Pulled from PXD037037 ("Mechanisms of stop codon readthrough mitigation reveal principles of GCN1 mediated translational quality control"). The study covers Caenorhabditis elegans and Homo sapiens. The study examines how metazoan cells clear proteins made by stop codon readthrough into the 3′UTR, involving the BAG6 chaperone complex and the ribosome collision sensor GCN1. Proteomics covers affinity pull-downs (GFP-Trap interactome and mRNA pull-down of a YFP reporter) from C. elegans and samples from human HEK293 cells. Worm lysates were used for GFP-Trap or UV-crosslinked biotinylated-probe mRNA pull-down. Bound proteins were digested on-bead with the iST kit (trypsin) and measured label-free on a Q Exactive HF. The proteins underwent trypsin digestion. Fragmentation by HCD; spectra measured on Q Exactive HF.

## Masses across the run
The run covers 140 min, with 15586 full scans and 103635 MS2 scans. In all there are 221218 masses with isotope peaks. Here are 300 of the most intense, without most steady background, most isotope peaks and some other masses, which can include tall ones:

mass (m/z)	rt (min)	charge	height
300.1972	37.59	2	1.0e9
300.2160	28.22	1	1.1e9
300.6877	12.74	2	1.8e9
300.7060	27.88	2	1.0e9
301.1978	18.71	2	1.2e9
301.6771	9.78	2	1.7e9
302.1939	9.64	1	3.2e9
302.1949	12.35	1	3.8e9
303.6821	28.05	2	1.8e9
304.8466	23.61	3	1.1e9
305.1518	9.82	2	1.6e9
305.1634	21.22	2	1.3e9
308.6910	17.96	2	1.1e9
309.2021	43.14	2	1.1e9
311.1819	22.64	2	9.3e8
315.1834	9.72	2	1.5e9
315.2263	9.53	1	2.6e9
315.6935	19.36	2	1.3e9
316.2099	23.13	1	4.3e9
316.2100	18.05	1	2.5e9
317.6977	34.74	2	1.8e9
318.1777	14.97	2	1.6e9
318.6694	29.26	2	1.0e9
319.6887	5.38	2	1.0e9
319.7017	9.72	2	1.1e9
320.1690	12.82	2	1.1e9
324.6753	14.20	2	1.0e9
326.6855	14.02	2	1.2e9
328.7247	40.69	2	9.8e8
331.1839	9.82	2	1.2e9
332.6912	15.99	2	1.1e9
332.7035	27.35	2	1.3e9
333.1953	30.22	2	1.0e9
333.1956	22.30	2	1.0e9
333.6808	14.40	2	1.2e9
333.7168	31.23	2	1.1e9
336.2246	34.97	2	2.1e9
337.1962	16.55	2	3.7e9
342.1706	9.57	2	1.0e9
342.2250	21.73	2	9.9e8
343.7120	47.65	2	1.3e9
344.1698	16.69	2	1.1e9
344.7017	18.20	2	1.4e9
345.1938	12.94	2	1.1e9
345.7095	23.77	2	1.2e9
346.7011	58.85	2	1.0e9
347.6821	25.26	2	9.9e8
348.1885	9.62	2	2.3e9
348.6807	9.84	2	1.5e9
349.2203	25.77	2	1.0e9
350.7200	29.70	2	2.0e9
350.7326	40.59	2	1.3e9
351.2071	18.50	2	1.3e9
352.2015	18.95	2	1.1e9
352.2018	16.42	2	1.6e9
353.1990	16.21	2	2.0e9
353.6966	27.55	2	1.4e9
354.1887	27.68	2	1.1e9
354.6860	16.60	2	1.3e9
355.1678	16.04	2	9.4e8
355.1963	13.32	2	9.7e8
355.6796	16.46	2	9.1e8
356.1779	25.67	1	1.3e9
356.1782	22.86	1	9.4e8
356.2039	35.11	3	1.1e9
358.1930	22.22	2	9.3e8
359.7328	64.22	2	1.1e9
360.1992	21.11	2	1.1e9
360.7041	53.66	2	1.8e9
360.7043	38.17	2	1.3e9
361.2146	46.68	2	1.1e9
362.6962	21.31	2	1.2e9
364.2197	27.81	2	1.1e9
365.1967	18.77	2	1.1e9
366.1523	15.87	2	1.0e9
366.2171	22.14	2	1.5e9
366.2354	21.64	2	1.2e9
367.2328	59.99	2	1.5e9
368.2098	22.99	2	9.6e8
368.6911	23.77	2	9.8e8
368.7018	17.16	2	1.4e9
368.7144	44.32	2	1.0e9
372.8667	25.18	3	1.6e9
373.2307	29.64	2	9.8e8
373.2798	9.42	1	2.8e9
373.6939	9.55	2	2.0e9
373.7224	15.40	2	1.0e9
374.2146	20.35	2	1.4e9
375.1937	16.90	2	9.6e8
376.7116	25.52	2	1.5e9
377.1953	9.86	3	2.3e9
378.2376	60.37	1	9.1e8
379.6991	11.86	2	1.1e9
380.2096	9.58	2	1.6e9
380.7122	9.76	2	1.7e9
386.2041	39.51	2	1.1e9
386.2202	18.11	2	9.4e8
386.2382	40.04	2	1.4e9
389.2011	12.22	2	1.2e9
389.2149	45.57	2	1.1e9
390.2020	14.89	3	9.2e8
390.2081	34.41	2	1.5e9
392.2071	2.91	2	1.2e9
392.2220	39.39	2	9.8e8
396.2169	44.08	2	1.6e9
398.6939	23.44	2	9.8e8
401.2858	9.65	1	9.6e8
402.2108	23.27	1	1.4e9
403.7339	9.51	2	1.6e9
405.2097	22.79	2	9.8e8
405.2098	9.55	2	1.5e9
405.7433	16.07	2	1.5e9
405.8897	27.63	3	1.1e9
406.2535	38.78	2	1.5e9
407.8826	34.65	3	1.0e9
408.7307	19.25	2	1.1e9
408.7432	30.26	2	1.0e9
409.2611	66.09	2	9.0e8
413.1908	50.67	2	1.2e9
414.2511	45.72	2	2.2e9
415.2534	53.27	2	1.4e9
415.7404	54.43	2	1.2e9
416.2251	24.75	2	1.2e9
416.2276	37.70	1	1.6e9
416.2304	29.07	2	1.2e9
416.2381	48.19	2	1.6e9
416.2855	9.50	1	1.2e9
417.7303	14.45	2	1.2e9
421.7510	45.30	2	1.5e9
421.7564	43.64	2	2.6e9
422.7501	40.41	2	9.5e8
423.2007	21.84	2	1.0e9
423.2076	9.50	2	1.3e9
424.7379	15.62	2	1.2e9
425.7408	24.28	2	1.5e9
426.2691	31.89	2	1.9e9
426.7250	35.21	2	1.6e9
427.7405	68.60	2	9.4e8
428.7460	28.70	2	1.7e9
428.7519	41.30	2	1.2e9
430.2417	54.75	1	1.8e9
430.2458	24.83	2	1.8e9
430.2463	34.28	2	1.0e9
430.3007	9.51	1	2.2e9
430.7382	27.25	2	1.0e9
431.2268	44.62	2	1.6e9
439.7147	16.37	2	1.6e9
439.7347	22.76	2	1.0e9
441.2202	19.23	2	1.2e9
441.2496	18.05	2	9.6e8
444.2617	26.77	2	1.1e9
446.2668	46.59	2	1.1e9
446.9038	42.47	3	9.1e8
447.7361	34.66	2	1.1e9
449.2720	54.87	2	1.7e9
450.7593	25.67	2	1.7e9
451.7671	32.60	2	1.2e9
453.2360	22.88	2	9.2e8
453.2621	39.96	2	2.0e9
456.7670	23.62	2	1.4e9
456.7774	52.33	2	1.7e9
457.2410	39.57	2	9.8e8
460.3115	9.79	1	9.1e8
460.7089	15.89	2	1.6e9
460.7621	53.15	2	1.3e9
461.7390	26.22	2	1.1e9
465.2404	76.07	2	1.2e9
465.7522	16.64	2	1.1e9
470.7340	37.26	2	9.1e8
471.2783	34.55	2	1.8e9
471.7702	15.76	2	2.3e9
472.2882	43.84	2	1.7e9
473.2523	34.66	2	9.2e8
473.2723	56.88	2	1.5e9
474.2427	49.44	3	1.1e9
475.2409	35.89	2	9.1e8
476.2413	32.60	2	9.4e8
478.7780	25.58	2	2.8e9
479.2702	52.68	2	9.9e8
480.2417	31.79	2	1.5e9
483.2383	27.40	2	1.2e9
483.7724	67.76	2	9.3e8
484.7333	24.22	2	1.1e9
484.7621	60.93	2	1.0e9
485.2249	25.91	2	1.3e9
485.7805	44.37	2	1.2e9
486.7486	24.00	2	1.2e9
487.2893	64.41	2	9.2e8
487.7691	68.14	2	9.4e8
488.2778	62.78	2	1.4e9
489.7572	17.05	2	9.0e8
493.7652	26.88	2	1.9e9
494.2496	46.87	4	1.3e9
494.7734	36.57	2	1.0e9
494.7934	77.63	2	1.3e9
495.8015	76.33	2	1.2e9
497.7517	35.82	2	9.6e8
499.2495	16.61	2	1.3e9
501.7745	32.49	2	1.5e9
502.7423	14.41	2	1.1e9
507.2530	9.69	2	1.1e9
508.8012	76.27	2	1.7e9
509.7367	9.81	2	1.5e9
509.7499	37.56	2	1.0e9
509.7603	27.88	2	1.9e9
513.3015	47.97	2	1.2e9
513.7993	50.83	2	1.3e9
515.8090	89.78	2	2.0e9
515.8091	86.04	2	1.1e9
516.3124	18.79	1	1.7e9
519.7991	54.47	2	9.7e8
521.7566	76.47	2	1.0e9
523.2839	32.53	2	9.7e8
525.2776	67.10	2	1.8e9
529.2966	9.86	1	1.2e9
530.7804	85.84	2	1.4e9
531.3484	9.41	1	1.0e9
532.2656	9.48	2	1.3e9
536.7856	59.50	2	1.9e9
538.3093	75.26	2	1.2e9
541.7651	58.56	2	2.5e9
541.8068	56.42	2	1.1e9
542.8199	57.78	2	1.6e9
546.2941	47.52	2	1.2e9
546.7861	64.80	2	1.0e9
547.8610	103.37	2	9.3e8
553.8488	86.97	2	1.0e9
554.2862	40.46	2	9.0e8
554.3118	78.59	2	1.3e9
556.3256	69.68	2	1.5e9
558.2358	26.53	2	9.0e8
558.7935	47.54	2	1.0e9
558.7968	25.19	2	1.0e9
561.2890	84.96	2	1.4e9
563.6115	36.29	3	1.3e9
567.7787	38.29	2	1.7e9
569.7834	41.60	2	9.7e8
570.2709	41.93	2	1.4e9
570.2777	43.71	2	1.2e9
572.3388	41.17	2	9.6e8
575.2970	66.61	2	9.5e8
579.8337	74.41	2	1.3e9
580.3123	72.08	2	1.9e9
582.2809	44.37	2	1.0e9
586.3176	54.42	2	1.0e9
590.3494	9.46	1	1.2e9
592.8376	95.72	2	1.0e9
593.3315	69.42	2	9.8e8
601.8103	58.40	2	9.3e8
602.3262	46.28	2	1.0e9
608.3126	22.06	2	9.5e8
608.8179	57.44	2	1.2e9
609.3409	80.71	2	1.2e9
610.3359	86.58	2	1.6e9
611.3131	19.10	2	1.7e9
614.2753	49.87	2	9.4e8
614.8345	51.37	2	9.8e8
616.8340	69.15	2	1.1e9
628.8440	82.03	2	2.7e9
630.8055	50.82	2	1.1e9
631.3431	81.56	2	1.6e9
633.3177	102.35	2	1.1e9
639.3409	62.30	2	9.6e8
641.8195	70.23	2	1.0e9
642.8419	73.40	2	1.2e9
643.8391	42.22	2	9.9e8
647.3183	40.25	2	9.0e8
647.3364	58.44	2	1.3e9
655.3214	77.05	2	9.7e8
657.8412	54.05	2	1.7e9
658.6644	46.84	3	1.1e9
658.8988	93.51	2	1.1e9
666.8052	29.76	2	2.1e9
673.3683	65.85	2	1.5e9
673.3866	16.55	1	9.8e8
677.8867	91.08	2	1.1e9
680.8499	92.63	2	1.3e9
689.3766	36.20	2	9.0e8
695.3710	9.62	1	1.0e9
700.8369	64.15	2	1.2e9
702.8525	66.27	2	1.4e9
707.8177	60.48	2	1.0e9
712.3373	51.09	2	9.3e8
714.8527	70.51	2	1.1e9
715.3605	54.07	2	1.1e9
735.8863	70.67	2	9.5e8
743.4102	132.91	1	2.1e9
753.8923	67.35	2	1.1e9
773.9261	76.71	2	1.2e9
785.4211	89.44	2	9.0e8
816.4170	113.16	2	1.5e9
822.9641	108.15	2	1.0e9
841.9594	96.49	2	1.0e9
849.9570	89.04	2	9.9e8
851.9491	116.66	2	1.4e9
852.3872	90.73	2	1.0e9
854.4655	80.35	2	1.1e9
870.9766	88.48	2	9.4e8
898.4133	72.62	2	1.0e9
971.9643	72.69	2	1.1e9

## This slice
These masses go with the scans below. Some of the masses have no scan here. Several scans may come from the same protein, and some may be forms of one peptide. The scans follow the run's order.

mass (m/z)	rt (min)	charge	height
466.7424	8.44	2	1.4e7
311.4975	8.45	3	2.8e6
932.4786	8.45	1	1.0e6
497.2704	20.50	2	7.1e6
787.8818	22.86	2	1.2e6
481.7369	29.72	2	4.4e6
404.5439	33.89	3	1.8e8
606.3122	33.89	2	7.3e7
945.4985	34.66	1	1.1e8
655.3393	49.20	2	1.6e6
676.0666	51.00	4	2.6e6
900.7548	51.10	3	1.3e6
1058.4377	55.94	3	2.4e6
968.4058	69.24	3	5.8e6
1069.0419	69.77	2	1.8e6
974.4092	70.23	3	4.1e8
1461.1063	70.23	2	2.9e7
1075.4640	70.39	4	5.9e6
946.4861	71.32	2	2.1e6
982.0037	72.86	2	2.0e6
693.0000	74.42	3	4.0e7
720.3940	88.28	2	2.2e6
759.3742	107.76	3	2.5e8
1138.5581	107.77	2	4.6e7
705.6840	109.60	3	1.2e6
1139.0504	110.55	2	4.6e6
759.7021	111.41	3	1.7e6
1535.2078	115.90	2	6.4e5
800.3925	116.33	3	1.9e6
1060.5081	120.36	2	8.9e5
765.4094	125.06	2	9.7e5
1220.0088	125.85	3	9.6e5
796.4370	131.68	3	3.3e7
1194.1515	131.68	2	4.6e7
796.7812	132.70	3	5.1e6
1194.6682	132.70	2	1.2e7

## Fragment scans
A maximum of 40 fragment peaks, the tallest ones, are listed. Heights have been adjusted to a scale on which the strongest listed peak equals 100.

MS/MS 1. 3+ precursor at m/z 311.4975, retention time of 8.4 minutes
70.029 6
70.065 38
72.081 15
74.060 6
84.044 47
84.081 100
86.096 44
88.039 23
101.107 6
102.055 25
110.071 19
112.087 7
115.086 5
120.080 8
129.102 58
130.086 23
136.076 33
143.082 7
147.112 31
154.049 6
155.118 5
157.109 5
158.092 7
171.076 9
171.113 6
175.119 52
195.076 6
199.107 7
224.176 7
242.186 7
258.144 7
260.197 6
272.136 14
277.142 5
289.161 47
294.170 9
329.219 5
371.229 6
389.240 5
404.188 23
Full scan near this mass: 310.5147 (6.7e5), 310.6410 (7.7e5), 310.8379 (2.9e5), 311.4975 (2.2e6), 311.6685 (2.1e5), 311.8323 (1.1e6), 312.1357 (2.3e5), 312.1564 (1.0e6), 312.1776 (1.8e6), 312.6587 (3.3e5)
First choice: KLSEADNR, firm, 99%
From: Translocon-associated protein subunit gamma (SSR3, Q9UNL2, Homo sapiens)
Matched peaks:
70.029 6 n/a
70.065 38 n/a
72.081 15 n/a
74.060 6 n/a
84.044 47 imm. E-H2O
84.081 100 imm. K-NH3
86.096 44 imm. L/I
88.039 23 imm. D
101.107 6 a1
102.055 25 imm. E
110.071 19 n/a
112.087 7 imm. R-NH3
115.086 5 n/a
120.080 8 n/a
129.102 58 n/a
130.086 23 n/a
136.076 33 n/a
143.082 7 n/a
147.112 31 n/a
154.049 6 n/a
155.118 5 n/a
157.109 5 y1-H2O
158.092 7 y1-NH3
171.076 9 n/a
171.113 6 n/a
175.119 52 y1
195.076 6 n/a
199.107 7 n/a
224.176 7 b2-H2O
242.186 7 b2
258.144 7 n/a
260.197 6 n/a
272.136 14 y2-NH3
277.142 5 n/a
289.161 47 y2
294.170 9 n/a
329.219 5 b3
371.229 6 n/a
389.240 5 n/a
404.188 23 y3

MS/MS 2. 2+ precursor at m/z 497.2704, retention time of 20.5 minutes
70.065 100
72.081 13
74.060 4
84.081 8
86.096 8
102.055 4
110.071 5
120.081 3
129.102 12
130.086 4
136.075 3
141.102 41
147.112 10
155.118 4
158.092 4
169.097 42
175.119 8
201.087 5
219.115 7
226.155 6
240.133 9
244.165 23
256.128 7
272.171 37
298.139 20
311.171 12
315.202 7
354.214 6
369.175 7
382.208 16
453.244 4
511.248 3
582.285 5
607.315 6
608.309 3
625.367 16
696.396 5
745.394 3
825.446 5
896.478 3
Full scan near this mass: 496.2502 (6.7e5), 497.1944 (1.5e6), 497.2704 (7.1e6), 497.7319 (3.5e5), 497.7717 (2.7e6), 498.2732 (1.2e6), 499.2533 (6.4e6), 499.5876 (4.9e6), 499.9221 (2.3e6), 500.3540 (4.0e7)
First choice: PAEAPAAAAPK, good, 90%
Matched peaks:
70.065 100 imm. P
72.081 13 n/a
74.060 4 n/a
84.081 8 imm. K-NH3
86.096 8 n/a
102.055 4 imm. E
110.071 5 n/a
120.081 3 n/a
129.102 12 y1-H2O
130.086 4 y1-NH3
136.075 3 n/a
141.102 41 a2
147.112 10 y1
155.118 4 n/a
158.092 4 n/a
169.097 42 b2
175.119 8 n/a
201.087 5 AE internal
219.115 7 n/a
226.155 6 y2-H2O
240.133 9 APA internal
244.165 23 y2
256.128 7 n/a
272.171 37 n/a
298.139 20 b3
311.171 12 APAA internal
315.202 7 y3
354.214 6 n/a
369.175 7 b4
382.208 16 PAAAA internal
453.244 4 n/a
511.248 3 n/a
582.285 5 n/a
607.315 6 n/a
608.309 3 b7
625.367 16 y7
696.396 5 y8
745.394 3 n/a
825.446 5 y9
896.478 3 y10

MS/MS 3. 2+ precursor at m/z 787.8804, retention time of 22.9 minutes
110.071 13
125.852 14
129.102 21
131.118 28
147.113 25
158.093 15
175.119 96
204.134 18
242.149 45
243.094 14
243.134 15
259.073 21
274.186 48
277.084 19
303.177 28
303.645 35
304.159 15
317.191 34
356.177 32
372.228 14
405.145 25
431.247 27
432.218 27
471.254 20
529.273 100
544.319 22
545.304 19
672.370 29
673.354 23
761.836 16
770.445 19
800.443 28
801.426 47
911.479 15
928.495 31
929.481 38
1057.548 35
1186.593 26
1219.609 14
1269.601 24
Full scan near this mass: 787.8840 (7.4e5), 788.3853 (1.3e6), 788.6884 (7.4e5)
First choice: LQM(+15.99)EQQQQLQ(+0.98)QR, tentative, 60% / LQM(+15.99)EQQQQLQQ(+0.98)R, speculative, 30%
These differ only in where the modification sits.
From: Mitochondrial import receptor subunit TOM22 homolog (TOMM22, Q9NS69, Homo sapiens)
Matched peaks for the first candidate:
110.071 13 n/a
125.852 14 n/a
129.102 21 n/a
131.118 28 n/a
147.113 25 n/a
158.093 15 y1-NH3
175.119 96 y1
204.134 18 n/a
242.149 45 b2
243.094 14 n/a
243.134 15 LQ(+0.98) internal
259.073 21 M(+15.99)E-H2O internal
274.186 48 n/a
277.084 19 M(+15.99)E internal
303.177 28 y2
303.645 35 n/a
304.159 15 n/a
317.191 34 n/a
356.177 32 n/a
372.228 14 n/a
405.145 25 QM(+15.99)E internal
431.247 27 n/a
432.218 27 y3
471.254 20 n/a
529.273 100 y8 2+
544.319 22 n/a
545.304 19 y4
672.370 29 n/a
673.354 23 y5
761.836 16 n/a
770.445 19 n/a
800.443 28 n/a
801.426 47 y6
911.479 15 n/a
928.495 31 n/a
929.481 38 y7
1057.548 35 y8
1186.593 26 y9
1219.609 14 n/a
1269.601 24 n/a

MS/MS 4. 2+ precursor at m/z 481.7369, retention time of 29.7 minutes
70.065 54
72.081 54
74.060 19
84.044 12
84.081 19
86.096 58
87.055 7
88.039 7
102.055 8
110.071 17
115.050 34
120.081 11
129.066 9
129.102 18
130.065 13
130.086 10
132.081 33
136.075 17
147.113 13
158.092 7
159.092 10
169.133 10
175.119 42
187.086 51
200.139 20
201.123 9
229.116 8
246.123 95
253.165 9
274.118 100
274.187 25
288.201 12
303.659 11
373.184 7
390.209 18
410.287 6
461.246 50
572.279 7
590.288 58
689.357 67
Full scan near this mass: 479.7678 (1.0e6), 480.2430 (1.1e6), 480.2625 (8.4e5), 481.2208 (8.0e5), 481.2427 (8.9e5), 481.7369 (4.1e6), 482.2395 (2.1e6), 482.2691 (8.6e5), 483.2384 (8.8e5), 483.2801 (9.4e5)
First choice: SWVEAGSAR, firm, 99%
From: Transmembrane protein 41B (TMEM41B, Q5BJD5, Homo sapiens)
Matched peaks:
70.065 54 n/a
72.081 54 imm. V
74.060 19 n/a
84.044 12 imm. E-H2O
84.081 19 n/a
86.096 58 n/a
87.055 7 n/a
88.039 7 n/a
102.055 8 imm. E
110.071 17 n/a
115.050 34 n/a
120.081 11 n/a
129.066 9 AG internal
129.102 18 n/a
130.065 13 n/a
130.086 10 n/a
132.081 33 n/a
136.075 17 n/a
147.113 13 n/a
158.092 7 y1-NH3
159.092 10 imm. W
169.133 10 n/a
175.119 42 y1
187.086 51 n/a
200.139 20 n/a
201.123 9 VE-CO internal
229.116 8 VE internal
246.123 95 a2
253.165 9 n/a
274.118 100 b2
274.187 25 n/a
288.201 12 n/a
303.659 11 n/a
373.184 7 b3
390.209 18 y4
410.287 6 n/a
461.246 50 y5
572.279 7 y6-H2O
590.288 58 y6
689.357 67 y7

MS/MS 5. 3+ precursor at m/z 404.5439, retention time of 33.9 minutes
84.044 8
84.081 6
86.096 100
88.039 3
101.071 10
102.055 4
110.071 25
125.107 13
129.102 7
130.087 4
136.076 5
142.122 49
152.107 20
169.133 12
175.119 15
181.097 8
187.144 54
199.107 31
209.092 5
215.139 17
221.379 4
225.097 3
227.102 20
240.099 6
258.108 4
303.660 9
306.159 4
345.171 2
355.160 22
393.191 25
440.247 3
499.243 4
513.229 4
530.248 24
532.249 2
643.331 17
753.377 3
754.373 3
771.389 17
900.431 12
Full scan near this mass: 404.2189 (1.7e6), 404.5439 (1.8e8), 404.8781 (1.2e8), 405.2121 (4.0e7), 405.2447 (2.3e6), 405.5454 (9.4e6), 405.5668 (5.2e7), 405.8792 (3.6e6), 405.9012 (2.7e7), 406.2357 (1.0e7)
First choice: LTPEQLHSMR, firm, 99%
From: Cytochrome c oxidase assembly factor 3 homolog, mitochondrial (COA3, Q9Y2R0, Homo sapiens)
Matched peaks:
84.044 8 imm. E-H2O
84.081 6 n/a
86.096 100 imm. L/I
88.039 3 n/a
101.071 10 imm. Q
102.055 4 imm. E
110.071 25 imm. H
125.107 13 n/a
129.102 7 n/a
130.087 4 n/a
136.076 5 n/a
142.122 49 n/a
152.107 20 n/a
169.133 12 n/a
175.119 15 y1
181.097 8 TP-H2O internal
187.144 54 a2
199.107 31 TP internal
209.092 5 PE-H2O internal
215.139 17 b2
221.379 4 n/a
225.097 3 HS internal
227.102 20 PE internal
240.099 6 EQ-H2O internal
258.108 4 EQ internal
303.660 9 n/a
306.159 4 y2
345.171 2 n/a
355.160 22 PEQ internal
393.191 25 y3
440.247 3 n/a
499.243 4 y8 2+
513.229 4 y4-NH3
530.248 24 y4
532.249 2 n/a
643.331 17 y5
753.377 3 y6-H2O
754.373 3 y6-NH3
771.389 17 y6
900.431 12 y7

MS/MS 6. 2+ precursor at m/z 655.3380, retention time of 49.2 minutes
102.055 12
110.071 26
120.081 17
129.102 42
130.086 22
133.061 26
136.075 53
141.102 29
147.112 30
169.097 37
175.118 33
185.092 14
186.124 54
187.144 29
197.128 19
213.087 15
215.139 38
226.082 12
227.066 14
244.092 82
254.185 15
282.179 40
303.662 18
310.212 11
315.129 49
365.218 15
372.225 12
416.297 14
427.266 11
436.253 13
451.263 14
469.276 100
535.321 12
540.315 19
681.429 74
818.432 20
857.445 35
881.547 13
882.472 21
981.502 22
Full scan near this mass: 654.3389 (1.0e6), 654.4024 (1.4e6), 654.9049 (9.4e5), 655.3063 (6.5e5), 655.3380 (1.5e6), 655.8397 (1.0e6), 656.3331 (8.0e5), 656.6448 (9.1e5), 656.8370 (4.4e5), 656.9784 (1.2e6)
First choice: DQALGDGIAPPQK, firm, 99%
From: Ubiquitin carboxyl-terminal hydrolase 42 (USP42, Q9H9J4, Homo sapiens)
Matched peaks:
102.055 12 n/a
110.071 26 n/a
120.081 17 n/a
129.102 42 y1-H2O
130.086 22 y1-NH3
133.061 26 n/a
136.075 53 n/a
141.102 29 n/a
147.112 30 y1
169.097 37 n/a
175.118 33 n/a
185.092 14 n/a
186.124 54 n/a
187.144 29 n/a
197.128 19 n/a
213.087 15 n/a
215.139 38 n/a
226.082 12 b2-H2O
227.066 14 b2-NH3
244.092 82 b2
254.185 15 n/a
282.179 40 IAP internal
303.662 18 n/a
310.212 11 n/a
315.129 49 b3
365.218 15 n/a
372.225 12 y3
416.297 14 n/a
427.266 11 n/a
436.253 13 n/a
451.263 14 y4-H2O
469.276 100 y4
535.321 12 n/a
540.315 19 y5
681.429 74 n/a
818.432 20 n/a
857.445 35 n/a
881.547 13 n/a
882.472 21 y9
981.502 22 n/a

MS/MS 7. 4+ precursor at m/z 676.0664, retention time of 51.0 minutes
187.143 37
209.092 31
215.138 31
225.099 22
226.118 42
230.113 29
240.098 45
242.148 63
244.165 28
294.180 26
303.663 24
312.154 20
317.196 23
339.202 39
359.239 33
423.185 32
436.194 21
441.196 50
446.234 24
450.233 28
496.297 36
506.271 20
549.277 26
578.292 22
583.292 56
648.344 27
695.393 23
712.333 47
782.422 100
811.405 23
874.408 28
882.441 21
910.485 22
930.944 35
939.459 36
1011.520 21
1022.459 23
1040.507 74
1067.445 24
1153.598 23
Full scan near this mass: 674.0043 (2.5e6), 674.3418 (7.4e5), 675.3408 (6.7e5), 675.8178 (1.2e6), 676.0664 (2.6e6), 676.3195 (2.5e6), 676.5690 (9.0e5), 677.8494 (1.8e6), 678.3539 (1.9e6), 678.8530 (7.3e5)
First choice: EPLQQEDPQEESHLTGAVEHEAAR picked at isotope +1, good, 90%
From: Protein moonraker (KIAA0753, Q2KHM9, Homo sapiens)
Matched peaks:
187.143 37 n/a
209.092 31 b2-H2O
215.138 31 n/a
225.099 22 n/a
226.118 42 n/a
230.113 29 TGA internal
240.098 45 n/a
242.148 63 n/a
244.165 28 n/a
294.180 26 n/a
303.663 24 n/a
312.154 20 n/a
317.196 23 y3
339.202 39 PLQ internal
359.239 33 n/a
423.185 32 n/a
436.194 21 n/a
441.196 50 n/a
446.234 24 y4
450.233 28 b4-H2O
496.297 36 n/a
506.271 20 n/a
549.277 26 n/a
578.292 22 b5-H2O
583.292 56 y5
648.344 27 n/a
695.393 23 n/a
712.333 47 y6
782.422 100 n/a
811.405 23 y7
874.408 28 n/a
882.441 21 y8
910.485 22 n/a
930.944 35 y17 2+
939.459 36 y9
1011.520 21 n/a
1022.459 23 n/a
1040.507 74 y10
1067.445 24 n/a
1153.598 23 y11

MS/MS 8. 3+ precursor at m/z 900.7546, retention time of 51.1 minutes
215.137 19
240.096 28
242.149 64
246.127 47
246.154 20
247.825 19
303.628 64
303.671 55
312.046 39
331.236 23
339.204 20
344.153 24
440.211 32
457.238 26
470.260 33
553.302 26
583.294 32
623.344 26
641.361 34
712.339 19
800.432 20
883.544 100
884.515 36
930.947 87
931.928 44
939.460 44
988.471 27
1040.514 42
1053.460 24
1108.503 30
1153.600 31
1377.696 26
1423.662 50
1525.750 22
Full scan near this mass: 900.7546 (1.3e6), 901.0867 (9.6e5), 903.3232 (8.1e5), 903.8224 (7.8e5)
First choice: EPLQQEDPQEESHLTGAVEHEAAR, good, 90%
From: Protein moonraker (KIAA0753, Q2KHM9, Homo sapiens)
Matched peaks:
215.137 19 n/a
240.096 28 n/a
242.149 64 n/a
246.127 47 n/a
246.154 20 y2
247.825 19 n/a
303.628 64 n/a
303.671 55 n/a
312.046 39 n/a
331.236 23 n/a
339.204 20 PLQ internal
344.153 24 n/a
440.211 32 n/a
457.238 26 n/a
470.260 33 n/a
553.302 26 n/a
583.294 32 y5
623.344 26 n/a
641.361 34 n/a
712.339 19 y6
800.432 20 n/a
883.544 100 n/a
884.515 36 n/a
930.947 87 y17 2+
931.928 44 n/a
939.460 44 y9
988.471 27 y18 2+
1040.514 42 y10
1053.460 24 n/a
1108.503 30 y20-NH3 2+
1153.600 31 y11
1377.696 26 y13
1423.662 50 n/a
1525.750 22 n/a

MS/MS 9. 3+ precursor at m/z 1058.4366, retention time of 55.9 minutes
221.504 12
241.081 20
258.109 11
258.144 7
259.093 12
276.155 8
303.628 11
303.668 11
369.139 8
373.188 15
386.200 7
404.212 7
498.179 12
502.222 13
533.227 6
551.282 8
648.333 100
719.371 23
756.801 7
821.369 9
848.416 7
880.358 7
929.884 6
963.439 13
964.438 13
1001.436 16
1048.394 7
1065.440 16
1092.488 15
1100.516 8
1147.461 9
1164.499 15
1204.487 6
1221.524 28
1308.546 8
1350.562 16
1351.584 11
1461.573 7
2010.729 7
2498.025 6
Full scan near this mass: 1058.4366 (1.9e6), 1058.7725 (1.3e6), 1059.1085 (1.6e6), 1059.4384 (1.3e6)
First choice: QREM(+15.99)LM(+15.99)EDVGSEEEQEEEDEAPFQEK, firm, 99%
From: Nuclear ubiquitous casein and cyclin-dependent kinase substrate 1 (NUCKS1, Q9H1E3, Homo sapiens)
Matched peaks:
221.504 12 n/a
241.081 20 EE-H2O internal
258.109 11 EQ internal
258.144 7 y2-H2O
259.093 12 EE internal
276.155 8 y2
303.628 11 n/a
303.668 11 n/a
369.139 8 n/a
373.188 15 PFQ internal
386.200 7 y3-H2O
404.212 7 y3
498.179 12 n/a
502.222 13 n/a
533.227 6 b8 2+
551.282 8 y4
648.333 100 y5
719.371 23 y6
756.801 7 n/a
821.369 9 b6
848.416 7 y7
880.358 7 n/a
929.884 6 n/a
963.439 13 y8
964.438 13 y8 M+1
1001.436 16 b8-CH4SO
1048.394 7 b8-NH3
1065.440 16 b8
1092.488 15 y9
1100.516 8 n/a
1147.461 9 b9-NH3
1164.499 15 b9
1204.487 6 b10-NH3
1221.524 28 b10
1308.546 8 b11
1350.562 16 y11
1351.584 11 n/a
1461.573 7 n/a
2010.729 7 n/a
2498.025 6 n/a

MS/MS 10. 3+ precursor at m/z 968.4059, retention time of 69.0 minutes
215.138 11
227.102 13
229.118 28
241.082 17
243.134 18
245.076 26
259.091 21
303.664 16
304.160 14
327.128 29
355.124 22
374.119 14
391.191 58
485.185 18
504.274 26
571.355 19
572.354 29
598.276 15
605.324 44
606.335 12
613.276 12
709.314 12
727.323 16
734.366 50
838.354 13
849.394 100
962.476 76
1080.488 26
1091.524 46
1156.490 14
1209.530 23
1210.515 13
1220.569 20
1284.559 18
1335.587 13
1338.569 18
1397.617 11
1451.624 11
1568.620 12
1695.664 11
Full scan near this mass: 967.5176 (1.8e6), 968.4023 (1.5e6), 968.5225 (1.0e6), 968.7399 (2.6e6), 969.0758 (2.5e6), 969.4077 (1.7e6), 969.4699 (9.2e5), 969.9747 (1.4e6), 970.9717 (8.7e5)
First choice: no peptide assigned

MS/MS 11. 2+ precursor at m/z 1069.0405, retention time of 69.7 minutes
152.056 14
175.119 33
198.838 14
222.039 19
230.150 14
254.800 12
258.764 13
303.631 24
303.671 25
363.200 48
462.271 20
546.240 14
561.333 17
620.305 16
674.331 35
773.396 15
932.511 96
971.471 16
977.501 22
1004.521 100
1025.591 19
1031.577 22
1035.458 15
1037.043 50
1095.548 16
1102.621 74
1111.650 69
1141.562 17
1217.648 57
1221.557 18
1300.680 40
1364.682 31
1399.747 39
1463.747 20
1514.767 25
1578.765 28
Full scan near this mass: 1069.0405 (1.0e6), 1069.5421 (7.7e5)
First choice: KTESIDVM(+15.99)DAVGSNIVVSTR, firm, 99%
From: NADH-ubiquinone oxidoreductase 75 kDa subunit, mitochondrial (NDUFS1, P28331, Homo sapiens)
Matched peaks:
152.056 14 n/a
175.119 33 y1
198.838 14 n/a
222.039 19 n/a
230.150 14 b2
254.800 12 n/a
258.764 13 n/a
303.631 24 n/a
303.671 25 n/a
363.200 48 y3
462.271 20 y4
546.240 14 n/a
561.333 17 y5
620.305 16 n/a
674.331 35 b6
773.396 15 b7
932.511 96 y9
971.471 16 b9-CH4SO
977.501 22 n/a
1004.521 100 n/a
1025.591 19 n/a
1031.577 22 y10
1035.458 15 b9
1037.043 50 prec-CH4SO 2+
1095.548 16 n/a
1102.621 74 y11
1111.650 69 n/a
1141.562 17 n/a
1217.648 57 y12
1221.557 18 n/a
1300.680 40 y13-CH4SO
1364.682 31 y13
1399.747 39 y14-CH4SO
1463.747 20 y14
1514.767 25 y15-CH4SO
1578.765 28 y15

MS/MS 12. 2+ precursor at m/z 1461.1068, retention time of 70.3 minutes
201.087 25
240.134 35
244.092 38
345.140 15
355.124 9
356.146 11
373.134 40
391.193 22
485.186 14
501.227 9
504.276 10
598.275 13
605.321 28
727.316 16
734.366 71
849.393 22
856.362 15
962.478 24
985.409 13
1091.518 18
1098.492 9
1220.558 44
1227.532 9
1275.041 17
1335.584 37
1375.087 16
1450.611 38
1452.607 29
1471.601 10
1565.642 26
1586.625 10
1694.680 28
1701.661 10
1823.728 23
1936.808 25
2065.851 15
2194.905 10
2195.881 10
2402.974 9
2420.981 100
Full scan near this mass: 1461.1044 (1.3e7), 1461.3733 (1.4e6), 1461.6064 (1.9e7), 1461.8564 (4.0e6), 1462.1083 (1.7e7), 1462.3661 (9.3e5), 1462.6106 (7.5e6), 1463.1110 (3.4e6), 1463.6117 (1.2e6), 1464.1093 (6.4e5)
First choice: GDAEKPEEELEEDDDEELDETLSER, firm, 99%
From: Mitochondrial import receptor subunit TOM22 homolog (TOMM22, Q9NS69, Homo sapiens)
Matched peaks:
201.087 25 AE internal
240.134 35 n/a
244.092 38 b3
345.140 15 a4
355.124 9 b4-H2O
356.146 11 PEE internal
373.134 40 b4
391.193 22 y3
485.186 14 PEEE internal
501.227 9 b5
504.276 10 y4
598.275 13 b6
605.321 28 y5
727.316 16 b7
734.366 71 y6
849.393 22 y7
856.362 15 b8
962.478 24 y8
985.409 13 b9
1091.518 18 y9
1098.492 9 b10
1220.558 44 y10
1227.532 9 b11
1275.041 17 y21 2+
1335.584 37 y11
1375.087 16 y23 2+
1450.611 38 y12
1452.607 29 prec-NH3 2+
1471.601 10 b13
1565.642 26 y13
1586.625 10 b14
1694.680 28 y14
1701.661 10 b15
1823.728 23 y15
1936.808 25 y16
2065.851 15 y17
2194.905 10 y18
2195.881 10 n/a
2402.974 9 y20-H2O
2420.981 100 y20

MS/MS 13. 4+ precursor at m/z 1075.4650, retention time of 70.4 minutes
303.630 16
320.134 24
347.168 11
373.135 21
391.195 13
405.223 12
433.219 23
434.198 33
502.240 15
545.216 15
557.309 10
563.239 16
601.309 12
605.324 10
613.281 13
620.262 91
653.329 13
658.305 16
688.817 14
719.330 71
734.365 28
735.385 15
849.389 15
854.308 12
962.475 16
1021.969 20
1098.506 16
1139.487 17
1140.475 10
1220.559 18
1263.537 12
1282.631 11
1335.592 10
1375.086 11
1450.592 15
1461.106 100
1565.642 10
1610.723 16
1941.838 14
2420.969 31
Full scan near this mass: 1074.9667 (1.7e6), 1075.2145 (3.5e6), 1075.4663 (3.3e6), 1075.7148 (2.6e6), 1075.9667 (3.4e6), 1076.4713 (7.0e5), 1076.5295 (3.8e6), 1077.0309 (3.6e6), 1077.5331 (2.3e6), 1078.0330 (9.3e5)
First choice: no peptide assigned

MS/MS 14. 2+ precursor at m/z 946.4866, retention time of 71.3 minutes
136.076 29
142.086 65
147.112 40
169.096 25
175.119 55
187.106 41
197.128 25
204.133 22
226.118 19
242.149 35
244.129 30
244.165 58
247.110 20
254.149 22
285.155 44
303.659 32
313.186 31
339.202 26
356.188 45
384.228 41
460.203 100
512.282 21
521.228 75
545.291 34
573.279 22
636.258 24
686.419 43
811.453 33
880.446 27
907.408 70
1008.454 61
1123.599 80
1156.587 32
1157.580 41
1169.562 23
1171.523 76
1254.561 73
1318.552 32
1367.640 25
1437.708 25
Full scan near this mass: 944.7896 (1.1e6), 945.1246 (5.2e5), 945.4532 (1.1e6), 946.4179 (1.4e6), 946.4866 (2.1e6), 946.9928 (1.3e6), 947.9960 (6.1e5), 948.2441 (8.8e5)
First choice: AAVAAAGAGEPQSPDELLPK, good, 90%
From: Mitochondrial import receptor subunit TOM22 homolog (TOMM22, Q9NS69, Homo sapiens)
Matched peaks:
136.076 29 n/a
142.086 65 n/a
147.112 40 y1
169.096 25 n/a
175.119 55 n/a
187.106 41 n/a
197.128 25 n/a
204.133 22 n/a
226.118 19 n/a
242.149 35 b3
244.129 30 n/a
244.165 58 y2
247.110 20 n/a
254.149 22 n/a
285.155 44 n/a
303.659 32 n/a
313.186 31 b4
339.202 26 n/a
356.188 45 n/a
384.228 41 n/a
460.203 100 n/a
512.282 21 b7
521.228 75 n/a
545.291 34 n/a
573.279 22 n/a
636.258 24 n/a
686.419 43 n/a
811.453 33 y7
880.446 27 n/a
907.408 70 n/a
1008.454 61 n/a
1123.599 80 y10
1156.587 32 n/a
1157.580 41 n/a
1169.562 23 n/a
1171.523 76 n/a
1254.561 73 n/a
1318.552 32 n/a
1367.640 25 n/a
1437.708 25 y14

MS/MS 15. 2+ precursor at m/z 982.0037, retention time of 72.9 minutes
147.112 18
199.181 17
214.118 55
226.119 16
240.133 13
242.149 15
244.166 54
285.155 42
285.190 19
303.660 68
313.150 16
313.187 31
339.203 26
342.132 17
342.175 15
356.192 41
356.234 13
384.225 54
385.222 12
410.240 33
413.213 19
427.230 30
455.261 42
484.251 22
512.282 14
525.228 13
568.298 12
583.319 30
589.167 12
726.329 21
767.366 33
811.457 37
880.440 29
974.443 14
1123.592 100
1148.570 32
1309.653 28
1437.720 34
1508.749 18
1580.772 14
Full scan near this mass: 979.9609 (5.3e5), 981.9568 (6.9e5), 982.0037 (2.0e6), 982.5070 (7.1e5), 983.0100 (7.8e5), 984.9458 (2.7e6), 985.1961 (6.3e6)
Relative to scan 14, the neutral mass is about 71.03 Da heavier. The peaks in common include that scan's y1, y2, y7, y10 and y14. Shifted by that mass: that scan's b3 to 313.187 (b4 here), b4 to 384.225 (b5 here), b7 to 583.319 (b8 here).
First choice: AAAVAAAGAGEPQSPDELLPK, firm, 99%
From: Mitochondrial import receptor subunit TOM22 homolog (TOMM22, Q9NS69, Homo sapiens)
Matched peaks:
147.112 18 y1
199.181 17 n/a
214.118 55 b3
226.119 16 PQ internal
240.133 13 n/a
242.149 15 AAV internal
244.166 54 y2
285.155 42 n/a
285.190 19 a4
303.660 68 n/a
313.150 16 PQS internal
313.187 31 b4
339.203 26 n/a
342.132 17 PDE internal
342.175 15 n/a
356.192 41 n/a
356.234 13 n/a
384.225 54 b5
385.222 12 n/a
410.240 33 n/a
413.213 19 n/a
427.230 30 n/a
455.261 42 b6
484.251 22 n/a
512.282 14 n/a
525.228 13 PQSPD internal
568.298 12 PDELL internal
583.319 30 b8
589.167 12 n/a
726.329 21 n/a
767.366 33 n/a
811.457 37 y7
880.440 29 n/a
974.443 14 n/a
1123.592 100 y10
1148.570 32 n/a
1309.653 28 y12
1437.720 34 y14
1508.749 18 y15
1580.772 14 n/a

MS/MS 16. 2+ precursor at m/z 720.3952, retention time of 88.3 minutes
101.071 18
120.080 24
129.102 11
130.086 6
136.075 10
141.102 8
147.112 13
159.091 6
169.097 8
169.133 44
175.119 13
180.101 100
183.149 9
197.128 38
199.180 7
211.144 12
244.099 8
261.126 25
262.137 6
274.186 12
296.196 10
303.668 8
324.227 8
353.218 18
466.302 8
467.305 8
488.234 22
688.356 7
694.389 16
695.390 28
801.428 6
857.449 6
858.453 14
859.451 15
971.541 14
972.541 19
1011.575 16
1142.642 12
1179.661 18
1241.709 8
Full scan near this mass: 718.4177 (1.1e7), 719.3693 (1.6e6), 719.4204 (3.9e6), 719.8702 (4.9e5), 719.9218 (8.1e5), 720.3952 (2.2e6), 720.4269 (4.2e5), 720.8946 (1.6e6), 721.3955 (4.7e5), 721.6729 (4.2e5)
First choice: LM(+15.99)PAPLLSLPEDK, firm, 99%
From: Ubiquitin carboxyl-terminal hydrolase 42 (USP42, Q9H9J4, Homo sapiens)
Matched peaks:
101.071 18 n/a
120.080 24 n/a
129.102 11 y1-H2O
130.086 6 y1-NH3
136.075 10 n/a
141.102 8 n/a
147.112 13 y1
159.091 6 n/a
169.097 8 n/a
169.133 44 n/a
175.119 13 n/a
180.101 100 n/a
183.149 9 n/a
197.128 38 b2-CH4SO
199.180 7 n/a
211.144 12 n/a
244.099 8 n/a
261.126 25 b2
262.137 6 y2
274.186 12 n/a
296.196 10 n/a
303.668 8 n/a
324.227 8 n/a
353.218 18 n/a
466.302 8 n/a
467.305 8 n/a
488.234 22 y4
688.356 7 y6
694.389 16 n/a
695.390 28 n/a
801.428 6 y7
857.449 6 n/a
858.453 14 n/a
859.451 15 n/a
971.541 14 n/a
972.541 19 n/a
1011.575 16 y9
1142.642 12 n/a
1179.661 18 y11
1241.709 8 n/a

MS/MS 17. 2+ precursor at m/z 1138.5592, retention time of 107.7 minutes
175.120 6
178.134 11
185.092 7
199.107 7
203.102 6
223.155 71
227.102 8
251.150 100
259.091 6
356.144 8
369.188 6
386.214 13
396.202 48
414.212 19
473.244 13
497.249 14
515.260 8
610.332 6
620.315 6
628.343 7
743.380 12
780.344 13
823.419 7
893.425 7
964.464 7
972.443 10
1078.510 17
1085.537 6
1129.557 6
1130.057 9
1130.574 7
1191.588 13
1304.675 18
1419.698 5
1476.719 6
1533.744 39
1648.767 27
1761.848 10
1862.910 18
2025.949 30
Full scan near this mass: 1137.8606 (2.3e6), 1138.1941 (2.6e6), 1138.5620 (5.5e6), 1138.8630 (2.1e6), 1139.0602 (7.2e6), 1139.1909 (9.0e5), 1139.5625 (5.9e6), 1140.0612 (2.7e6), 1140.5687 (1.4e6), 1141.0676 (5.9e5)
First choice: HLYTLDGGDIINALC(+57.02)FSPNR, firm, 99%
From: Small ribosomal subunit protein RACK1 (RACK1, P63244, Homo sapiens)
Matched peaks:
175.120 6 y1
178.134 11 n/a
185.092 7 SP internal
199.107 7 n/a
203.102 6 n/a
223.155 71 a2
227.102 8 n/a
251.150 100 b2
259.091 6 n/a
356.144 8 n/a
369.188 6 y3-NH3
386.214 13 y3
396.202 48 b3-H2O
414.212 19 b3
473.244 13 y4
497.249 14 b4-H2O
515.260 8 b4
610.332 6 b5-H2O
620.315 6 y5
628.343 7 b5
743.380 12 b6
780.344 13 y6
823.419 7 n/a
893.425 7 y7
964.464 7 y8
972.443 10 b9
1078.510 17 y9
1085.537 6 b10
1129.557 6 prec-H2O 2+
1130.057 9 prec-NH3 2+
1130.574 7 n/a
1191.588 13 y10
1304.675 18 y11
1419.698 5 y12
1476.719 6 y13
1533.744 39 y14
1648.767 27 y15
1761.848 10 y16
1862.910 18 y17
2025.949 30 y18

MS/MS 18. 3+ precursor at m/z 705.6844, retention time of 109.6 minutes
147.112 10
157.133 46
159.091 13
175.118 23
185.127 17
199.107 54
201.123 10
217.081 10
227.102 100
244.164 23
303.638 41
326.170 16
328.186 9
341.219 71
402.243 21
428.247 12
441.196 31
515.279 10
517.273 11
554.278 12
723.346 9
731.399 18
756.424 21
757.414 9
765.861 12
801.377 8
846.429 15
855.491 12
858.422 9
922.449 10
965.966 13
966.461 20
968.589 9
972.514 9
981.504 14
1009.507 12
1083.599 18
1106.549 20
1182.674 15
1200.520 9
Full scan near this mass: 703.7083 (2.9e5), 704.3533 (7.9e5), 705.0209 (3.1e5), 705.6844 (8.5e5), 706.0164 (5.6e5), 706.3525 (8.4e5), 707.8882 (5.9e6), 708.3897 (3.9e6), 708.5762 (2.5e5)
First choice: no reliable match

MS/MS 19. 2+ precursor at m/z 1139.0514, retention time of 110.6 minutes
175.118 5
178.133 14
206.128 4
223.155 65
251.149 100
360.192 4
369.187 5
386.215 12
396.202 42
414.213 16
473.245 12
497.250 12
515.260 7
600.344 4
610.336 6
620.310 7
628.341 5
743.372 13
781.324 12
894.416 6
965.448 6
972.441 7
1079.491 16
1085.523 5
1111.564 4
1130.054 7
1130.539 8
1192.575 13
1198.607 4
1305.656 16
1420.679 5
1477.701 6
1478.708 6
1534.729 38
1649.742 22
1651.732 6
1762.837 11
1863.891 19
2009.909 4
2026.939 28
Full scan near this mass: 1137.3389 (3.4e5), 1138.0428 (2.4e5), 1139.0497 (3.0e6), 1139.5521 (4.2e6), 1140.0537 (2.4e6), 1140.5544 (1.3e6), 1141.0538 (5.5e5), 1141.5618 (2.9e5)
First choice: no reliable match

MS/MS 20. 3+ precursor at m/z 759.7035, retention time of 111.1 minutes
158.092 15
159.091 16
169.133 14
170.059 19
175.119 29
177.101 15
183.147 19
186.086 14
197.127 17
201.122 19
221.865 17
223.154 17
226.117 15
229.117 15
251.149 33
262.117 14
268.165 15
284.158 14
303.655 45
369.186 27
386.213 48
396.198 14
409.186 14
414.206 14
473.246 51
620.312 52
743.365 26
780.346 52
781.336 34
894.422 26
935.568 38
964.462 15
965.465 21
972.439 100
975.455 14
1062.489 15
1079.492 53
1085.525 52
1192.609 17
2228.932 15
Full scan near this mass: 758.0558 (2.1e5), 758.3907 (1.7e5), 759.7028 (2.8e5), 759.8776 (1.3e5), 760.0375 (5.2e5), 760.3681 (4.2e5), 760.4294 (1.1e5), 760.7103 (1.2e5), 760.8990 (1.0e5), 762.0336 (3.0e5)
First choice: HLYTLDGGDIIN(+0.98)ALC(+57.02)FSPNR, tentative, 40% / something unlisted, tentative, 60%
From: Small ribosomal subunit protein RACK1 (RACK1, P63244, Homo sapiens), if the peptide is right
Matched peaks:
158.092 15 y1-NH3
159.091 16 n/a
169.133 14 n/a
170.059 19 n/a
175.119 29 y1
177.101 15 n/a
183.147 19 n/a
186.086 14 n/a
197.127 17 n/a
201.122 19 LD-CO internal
221.865 17 n/a
223.154 17 a2
226.117 15 n/a
229.117 15 LD internal
251.149 33 b2
262.117 14 n/a
268.165 15 n/a
284.158 14 n/a
303.655 45 n/a
369.186 27 y3-NH3
386.213 48 y3
396.198 14 b3-H2O
409.186 14 n/a
414.206 14 b3
473.246 51 y4
620.312 52 y5
743.365 26 b6
780.346 52 y6
781.336 34 n/a
894.422 26 b16-NH3 2+
935.568 38 n/a
964.462 15 y8
965.465 21 n/a
972.439 100 b9
975.455 14 n/a
1062.489 15 n/a
1079.492 53 y9
1085.525 52 b10
1192.609 17 n/a
2228.932 15 n/a

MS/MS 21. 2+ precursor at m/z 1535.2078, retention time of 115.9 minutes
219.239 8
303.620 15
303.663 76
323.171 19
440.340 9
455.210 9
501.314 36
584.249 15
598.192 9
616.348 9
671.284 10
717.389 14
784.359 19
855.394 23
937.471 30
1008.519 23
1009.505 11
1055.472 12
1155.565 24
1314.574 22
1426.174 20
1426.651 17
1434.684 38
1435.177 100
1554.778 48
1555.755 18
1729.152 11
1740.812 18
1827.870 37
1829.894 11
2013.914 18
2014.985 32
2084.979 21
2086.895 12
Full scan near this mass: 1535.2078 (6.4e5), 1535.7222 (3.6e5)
First choice: AEPPQC(+57.02)TSLAWSADGQTLFAGYTDNLVR picked at isotope +1, fair, 70% / AEPPQ(+0.98)C(+57.02)TSLAWSADGQTLFAGYTDNLVR, speculative, 15% / something unlisted, speculative, 15%
From: Small ribosomal subunit protein RACK1 (RACK1, P63244, Homo sapiens)
Matched peaks for the first candidate:
219.239 8 n/a
303.620 15 n/a
303.663 76 n/a
323.171 19 PPQ internal
440.340 9 n/a
455.210 9 n/a
501.314 36 y4
584.249 15 PPQC(+57.02)T internal
598.192 9 n/a
616.348 9 y5
671.284 10 PPQC(+57.02)TS internal
717.389 14 y6
784.359 19 n/a
855.394 23 n/a
937.471 30 y8
1008.519 23 y9
1009.505 11 n/a
1055.472 12 b10
1155.565 24 y10
1314.574 22 n/a
1426.174 20 y26-NH3 2+
1426.651 17 n/a
1434.684 38 y26 2+
1435.177 100 y26 2+ M+1
1554.778 48 y14
1555.755 18 n/a
1729.152 11 n/a
1740.812 18 n/a
1827.870 37 y17
1829.894 11 n/a
2013.914 18 n/a
2014.985 32 n/a
2084.979 21 y19
2086.895 12 n/a

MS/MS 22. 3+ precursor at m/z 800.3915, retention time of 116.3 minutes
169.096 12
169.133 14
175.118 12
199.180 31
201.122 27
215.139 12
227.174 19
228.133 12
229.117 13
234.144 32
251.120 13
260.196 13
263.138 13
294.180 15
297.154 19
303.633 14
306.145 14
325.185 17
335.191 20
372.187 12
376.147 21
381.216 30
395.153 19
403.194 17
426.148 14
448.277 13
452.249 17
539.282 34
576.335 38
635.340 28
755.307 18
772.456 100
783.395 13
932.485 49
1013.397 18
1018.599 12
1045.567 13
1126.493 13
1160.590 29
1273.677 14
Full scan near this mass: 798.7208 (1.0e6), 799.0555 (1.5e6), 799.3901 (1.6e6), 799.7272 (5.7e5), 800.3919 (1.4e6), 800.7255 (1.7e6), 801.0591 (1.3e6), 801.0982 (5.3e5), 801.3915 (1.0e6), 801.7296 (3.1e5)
First choice: M(+15.99)FMSELSGNIIDIC(+57.02)PVGALTSK, tentative, 55% / MFM(+15.99)SELSGNIIDIC(+57.02)PVGALTSK, tentative, 40%
These differ only in where the modification sits.
From: NADH-ubiquinone oxidoreductase 75 kDa subunit, mitochondrial (NDUFS1, P28331, Homo sapiens)
Matched peaks for the first candidate:
169.096 12 n/a
169.133 14 n/a
175.118 12 n/a
199.180 31 II-CO internal
201.122 27 LS internal
215.139 12 LT internal
227.174 19 II internal
228.133 12 NI internal
229.117 13 ID internal
234.144 32 y2
251.120 13 n/a
260.196 13 n/a
263.138 13 n/a
294.180 15 n/a
297.154 19 n/a
303.633 14 n/a
306.145 14 n/a
325.185 17 PVGA internal
335.191 20 y3
372.187 12 LSGN internal
376.147 21 n/a
381.216 30 n/a
395.153 19 n/a
403.194 17 n/a
426.148 14 b3
448.277 13 y4
452.249 17 n/a
539.282 34 n/a
576.335 38 y6
635.340 28 n/a
755.307 18 b6
772.456 100 y8
783.395 13 n/a
932.485 49 y9
1013.397 18 b9
1018.599 12 n/a
1045.567 13 y10
1126.493 13 b10
1160.590 29 y11
1273.677 14 y12

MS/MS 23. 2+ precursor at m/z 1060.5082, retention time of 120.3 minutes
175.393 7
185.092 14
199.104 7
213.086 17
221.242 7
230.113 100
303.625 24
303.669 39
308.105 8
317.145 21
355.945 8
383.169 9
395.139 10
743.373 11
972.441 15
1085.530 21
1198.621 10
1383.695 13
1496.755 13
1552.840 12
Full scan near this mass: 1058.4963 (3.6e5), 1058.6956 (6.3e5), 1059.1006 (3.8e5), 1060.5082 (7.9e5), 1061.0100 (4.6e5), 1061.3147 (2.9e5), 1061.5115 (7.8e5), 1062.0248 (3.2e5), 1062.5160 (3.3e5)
Compared with scan 17, the neutral mass is about 156.10 Da lighter. Shared peaks include that scan's b6, b9 and b10. Shifted by that mass: scan 17's y3 to 230.113 (y2 here), y4 to 317.145 (y3 here).
First choice: HLYTLDGGDIINALC(+57.02)FSPN, good, 90%
From: Small ribosomal subunit protein RACK1 (RACK1, P63244, Homo sapiens)
Matched peaks:
175.393 7 n/a
185.092 14 SP internal
199.104 7 n/a
213.086 17 y2-NH3
221.242 7 n/a
230.113 100 y2
303.625 24 n/a
303.669 39 n/a
308.105 8 C(+57.02)F internal
317.145 21 y3
355.945 8 n/a
383.169 9 n/a
395.139 10 C(+57.02)FS internal
743.373 11 b6
972.441 15 b9
1085.530 21 b10
1198.621 10 b11
1383.695 13 b13
1496.755 13 b14
1552.840 12 n/a

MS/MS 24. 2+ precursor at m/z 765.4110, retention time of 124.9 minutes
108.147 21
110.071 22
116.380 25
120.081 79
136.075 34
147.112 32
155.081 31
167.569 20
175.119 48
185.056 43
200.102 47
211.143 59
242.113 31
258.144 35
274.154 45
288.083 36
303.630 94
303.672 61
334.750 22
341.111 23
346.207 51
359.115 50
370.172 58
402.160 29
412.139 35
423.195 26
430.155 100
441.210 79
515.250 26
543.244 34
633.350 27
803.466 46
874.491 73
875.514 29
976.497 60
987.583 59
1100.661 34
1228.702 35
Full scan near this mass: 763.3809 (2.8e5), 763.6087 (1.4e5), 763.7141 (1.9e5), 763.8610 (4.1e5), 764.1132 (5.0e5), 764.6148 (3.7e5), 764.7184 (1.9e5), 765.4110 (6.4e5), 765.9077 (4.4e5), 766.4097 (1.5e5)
First choice: N(+0.98)DGAAILAAVSSIAQK, firm, 98%
From: NADH-ubiquinone oxidoreductase 75 kDa subunit, mitochondrial (NDUFS1, P28331, Homo sapiens)
Matched peaks:
108.147 21 n/a
110.071 22 n/a
116.380 25 n/a
120.081 79 n/a
136.075 34 n/a
147.112 32 y1
155.081 31 n/a
167.569 20 n/a
175.119 48 n/a
185.056 43 n/a
200.102 47 GAA internal
211.143 59 n/a
242.113 31 n/a
258.144 35 y2-NH3
274.154 45 n/a
288.083 36 b3
303.630 94 n/a
303.672 61 n/a
334.750 22 n/a
341.111 23 b4-H2O
346.207 51 y3
359.115 50 b4
370.172 58 n/a
402.160 29 a5
412.139 35 b5-H2O
423.195 26 n/a
430.155 100 b5
441.210 79 n/a
515.250 26 n/a
543.244 34 b6
633.350 27 y6
803.466 46 y8
874.491 73 y9
875.514 29 n/a
976.497 60 n/a
987.583 59 y10
1100.661 34 y11
1228.702 35 n/a

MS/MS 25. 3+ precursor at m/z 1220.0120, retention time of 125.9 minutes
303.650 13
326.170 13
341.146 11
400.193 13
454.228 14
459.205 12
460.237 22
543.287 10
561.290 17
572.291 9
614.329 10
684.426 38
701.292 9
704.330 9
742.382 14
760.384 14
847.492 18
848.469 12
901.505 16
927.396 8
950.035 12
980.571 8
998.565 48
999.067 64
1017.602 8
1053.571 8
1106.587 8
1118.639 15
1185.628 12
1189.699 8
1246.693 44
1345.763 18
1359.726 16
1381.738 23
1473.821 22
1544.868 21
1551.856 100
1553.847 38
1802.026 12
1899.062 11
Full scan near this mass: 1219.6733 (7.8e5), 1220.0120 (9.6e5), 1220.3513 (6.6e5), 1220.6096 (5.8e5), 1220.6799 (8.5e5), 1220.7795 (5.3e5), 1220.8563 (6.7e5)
First choice: MRPLPPVGDVRLELSPPPPLLPVPVVSGSPVGSSGR picked at isotope +2, tentative, 60% / something unlisted, tentative, 40%
From: Isoform 2 of Solute carrier family 35 member B1 (SLC35B1, P78383-2, Homo sapiens), if the peptide is right
Matched peaks:
303.650 13 n/a
326.170 13 n/a
341.146 11 n/a
400.193 13 n/a
454.228 14 n/a
459.205 12 n/a
460.237 22 n/a
543.287 10 n/a
561.290 17 n/a
572.291 9 n/a
614.329 10 n/a
684.426 38 n/a
701.292 9 n/a
704.330 9 n/a
742.382 14 n/a
760.384 14 n/a
847.492 18 n/a
848.469 12 b8
901.505 16 y19 2+
927.396 8 n/a
950.035 12 y20 2+
980.571 8 n/a
998.565 48 y21 2+
999.067 64 y21 2+ M+1
1017.602 8 n/a
1053.571 8 n/a
1106.587 8 n/a
1118.639 15 n/a
1185.628 12 y13
1189.699 8 n/a
1246.693 44 n/a
1345.763 18 n/a
1359.726 16 n/a
1381.738 23 y15
1473.821 22 y30-H2O 2+
1544.868 21 n/a
1551.856 100 n/a
1553.847 38 n/a
1802.026 12 y19
1899.062 11 y20

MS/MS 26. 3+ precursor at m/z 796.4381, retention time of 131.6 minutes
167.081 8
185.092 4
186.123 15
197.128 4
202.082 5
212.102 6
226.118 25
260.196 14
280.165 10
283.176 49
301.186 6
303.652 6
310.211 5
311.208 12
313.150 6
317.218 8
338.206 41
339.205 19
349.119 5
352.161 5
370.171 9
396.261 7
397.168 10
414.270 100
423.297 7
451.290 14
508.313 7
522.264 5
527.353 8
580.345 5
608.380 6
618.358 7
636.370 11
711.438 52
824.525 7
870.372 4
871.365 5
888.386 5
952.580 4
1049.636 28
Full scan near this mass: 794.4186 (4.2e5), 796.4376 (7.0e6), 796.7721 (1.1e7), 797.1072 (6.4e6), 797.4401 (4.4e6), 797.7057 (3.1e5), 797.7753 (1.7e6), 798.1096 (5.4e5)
First choice: (-17.03)-QILLGPNTGLSGGM(+15.99)PGALPSLPGKI, good, 90%
From: Mitochondrial import receptor subunit TOM22 homolog (TOMM22, Q9NS69, Homo sapiens)
Matched peaks:
167.081 8 PS-H2O internal
185.092 4 PS internal
186.123 15 GK internal
197.128 4 a2
202.082 5 SGG internal
212.102 6 PN internal
226.118 25 PGA internal
260.196 14 y2
280.165 10 n/a
283.176 49 PGK internal
301.186 6 n/a
303.652 6 n/a
310.211 5 a3
311.208 12 n/a
313.150 6 PNT internal
317.218 8 y3
338.206 41 b3
339.205 19 PGAL internal
349.119 5 SGGM(+15.99) internal
352.161 5 n/a
370.171 9 GPNT internal
396.261 7 y4-H2O
397.168 10 n/a
414.270 100 y4
423.297 7 a4
451.290 14 b4
508.313 7 b5
522.264 5 n/a
527.353 8 y5
580.345 5 PSLPGK internal
608.380 6 n/a
618.358 7 n/a
636.370 11 n/a
711.438 52 y7
824.525 7 y8
870.372 4 n/a
871.365 5 n/a
888.386 5 n/a
952.580 4 y10
1049.636 28 y11

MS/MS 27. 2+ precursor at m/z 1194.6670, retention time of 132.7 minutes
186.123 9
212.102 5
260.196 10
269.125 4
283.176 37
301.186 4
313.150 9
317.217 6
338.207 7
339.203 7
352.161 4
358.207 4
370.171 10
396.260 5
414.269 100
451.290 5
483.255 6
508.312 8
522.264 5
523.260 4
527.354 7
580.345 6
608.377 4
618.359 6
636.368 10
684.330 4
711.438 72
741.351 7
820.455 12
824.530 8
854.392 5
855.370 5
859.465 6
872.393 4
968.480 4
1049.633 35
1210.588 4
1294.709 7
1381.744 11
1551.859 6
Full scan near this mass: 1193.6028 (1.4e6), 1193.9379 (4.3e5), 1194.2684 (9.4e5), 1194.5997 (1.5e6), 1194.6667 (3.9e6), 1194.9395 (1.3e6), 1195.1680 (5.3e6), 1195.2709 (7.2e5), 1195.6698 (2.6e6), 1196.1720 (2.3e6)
Against scan 26, the neutral mass is about 1.03 Da heavier. The peaks in common include that scan's y2, y3, y4, y5, y7 and y11.
First choice: QILLGPNTGLSGGMPGALPSLPGKI, good, 90%
From: Mitochondrial import receptor subunit TOM22 homolog (TOMM22, Q9NS69, Homo sapiens)
Matched peaks:
186.123 9 GK internal
212.102 5 PN internal
260.196 10 y2
269.125 4 GPN internal
283.176 37 PGK internal
301.186 4 n/a
313.150 9 PNT internal
317.217 6 y3
338.207 7 b3-NH3
339.203 7 PGAL internal
352.161 4 n/a
358.207 4 n/a
370.171 10 GPNT internal
396.260 5 y4-H2O
414.269 100 y4
451.290 5 b4-NH3
483.255 6 PNTGL internal
508.312 8 b5-NH3
522.264 5 n/a
523.260 4 n/a
527.354 7 y5
580.345 6 PSLPGK internal
608.377 4 n/a
618.359 6 n/a
636.368 10 n/a
684.330 4 n/a
711.438 72 y7
741.351 7 n/a
820.455 12 b8-NH3
824.530 8 n/a
854.392 5 n/a
855.370 5 n/a
859.465 6 n/a
872.393 4 n/a
968.480 4 n/a
1049.633 35 y11
1210.588 4 n/a
1294.709 7 y14
1381.744 11 y15
1551.859 6 y17

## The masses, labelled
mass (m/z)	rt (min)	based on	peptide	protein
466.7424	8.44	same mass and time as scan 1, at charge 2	KLSEADNR	SSR3
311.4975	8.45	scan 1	KLSEADNR	SSR3
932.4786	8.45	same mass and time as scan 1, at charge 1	KLSEADNR	SSR3
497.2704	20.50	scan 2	PAEAPAAAAPK	-
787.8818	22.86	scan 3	LQM(+15.99)EQQQQLQ(+0.98)QR (site uncertain)	TOMM22
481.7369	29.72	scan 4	SWVEAGSAR	TMEM41B
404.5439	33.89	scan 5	LTPEQLHSMR	COA3
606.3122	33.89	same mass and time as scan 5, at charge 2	LTPEQLHSMR	COA3
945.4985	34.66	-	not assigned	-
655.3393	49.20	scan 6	DQALGDGIAPPQK	USP42
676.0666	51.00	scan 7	EPLQQEDPQEESHLTGAVEHEAAR picked at isotope +1	KIAA0753
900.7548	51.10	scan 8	EPLQQEDPQEESHLTGAVEHEAAR	KIAA0753
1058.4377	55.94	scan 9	QREM(+15.99)LM(+15.99)EDVGSEEEQEEEDEAPFQEK	NUCKS1
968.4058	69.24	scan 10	not assigned	-
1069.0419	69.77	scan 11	KTESIDVM(+15.99)DAVGSNIVVSTR	NDUFS1
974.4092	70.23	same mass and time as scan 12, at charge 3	GDAEKPEEELEEDDDEELDETLSER	TOMM22
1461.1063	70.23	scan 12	GDAEKPEEELEEDDDEELDETLSER	TOMM22
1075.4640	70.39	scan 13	not assigned	-
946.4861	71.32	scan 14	AAVAAAGAGEPQSPDELLPK	TOMM22
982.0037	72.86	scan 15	AAAVAAAGAGEPQSPDELLPK	TOMM22
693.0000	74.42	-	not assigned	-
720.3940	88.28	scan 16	LM(+15.99)PAPLLSLPEDK	USP42
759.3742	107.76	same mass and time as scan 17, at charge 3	HLYTLDGGDIINALC(+57.02)FSPNR	RACK1
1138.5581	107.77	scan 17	HLYTLDGGDIINALC(+57.02)FSPNR	RACK1
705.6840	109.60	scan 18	not assigned	-
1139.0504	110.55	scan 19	not assigned	-
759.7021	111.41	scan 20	HLYTLDGGDIIN(+0.98)ALC(+57.02)FSPNR (only a guess)	RACK1, if the peptide is right
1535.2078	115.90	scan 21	AEPPQC(+57.02)TSLAWSADGQTLFAGYTDNLVR picked at isotope +1 (modification uncertain)	RACK1
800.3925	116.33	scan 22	M(+15.99)FMSELSGNIIDIC(+57.02)PVGALTSK (site uncertain)	NDUFS1
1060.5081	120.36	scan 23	HLYTLDGGDIINALC(+57.02)FSPN	RACK1
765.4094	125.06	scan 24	N(+0.98)DGAAILAAVSSIAQK	NDUFS1
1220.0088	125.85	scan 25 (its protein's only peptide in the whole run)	MRPLPPVGDVRLELSPPPPLLPVPVVSGSPVGSSGR picked at isotope +2 (uncertain)	SLC35B1, if the peptide is right (rests on one peptide)
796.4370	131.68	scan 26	(-17.03)-QILLGPNTGLSGGM(+15.99)PGALPSLPGKI	TOMM22
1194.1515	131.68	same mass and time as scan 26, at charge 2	(-17.03)-QILLGPNTGLSGGM(+15.99)PGALPSLPGKI	TOMM22
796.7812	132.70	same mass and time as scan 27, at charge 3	QILLGPNTGLSGGMPGALPSLPGKI	TOMM22
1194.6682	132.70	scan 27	QILLGPNTGLSGGMPGALPSLPGKI	TOMM22

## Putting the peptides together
- Scans 3, 12, 14, 15, 26 and 27: 5 peptides of Mitochondrial import receptor subunit TOM22 homolog (TOMM22, Q9NS69, Homo sapiens). These scans cover residues 2-47 and 106-142 of its 142 residues.
- Scans 6 and 16: 2 peptides of Ubiquitin carboxyl-terminal hydrolase 42 (USP42, Q9H9J4, Homo sapiens). These scans cover residues 79-91 and 703-715 of its 1324 residues.
- Scans 11, 22 and 24: 3 peptides of NADH-ubiquinone oxidoreductase 75 kDa subunit, mitochondrial (NDUFS1, P28331, Homo sapiens). These scans cover residues 213-234, 247-266 and 484-499 of its 727 residues.
- Scans 17, 21 and 23: 3 peptides of Small ribosomal subunit protein RACK1 (RACK1, P63244, Homo sapiens). These scans cover residues 226-245 and 281-308 of its 317 residues. Scan 20 may belong here too.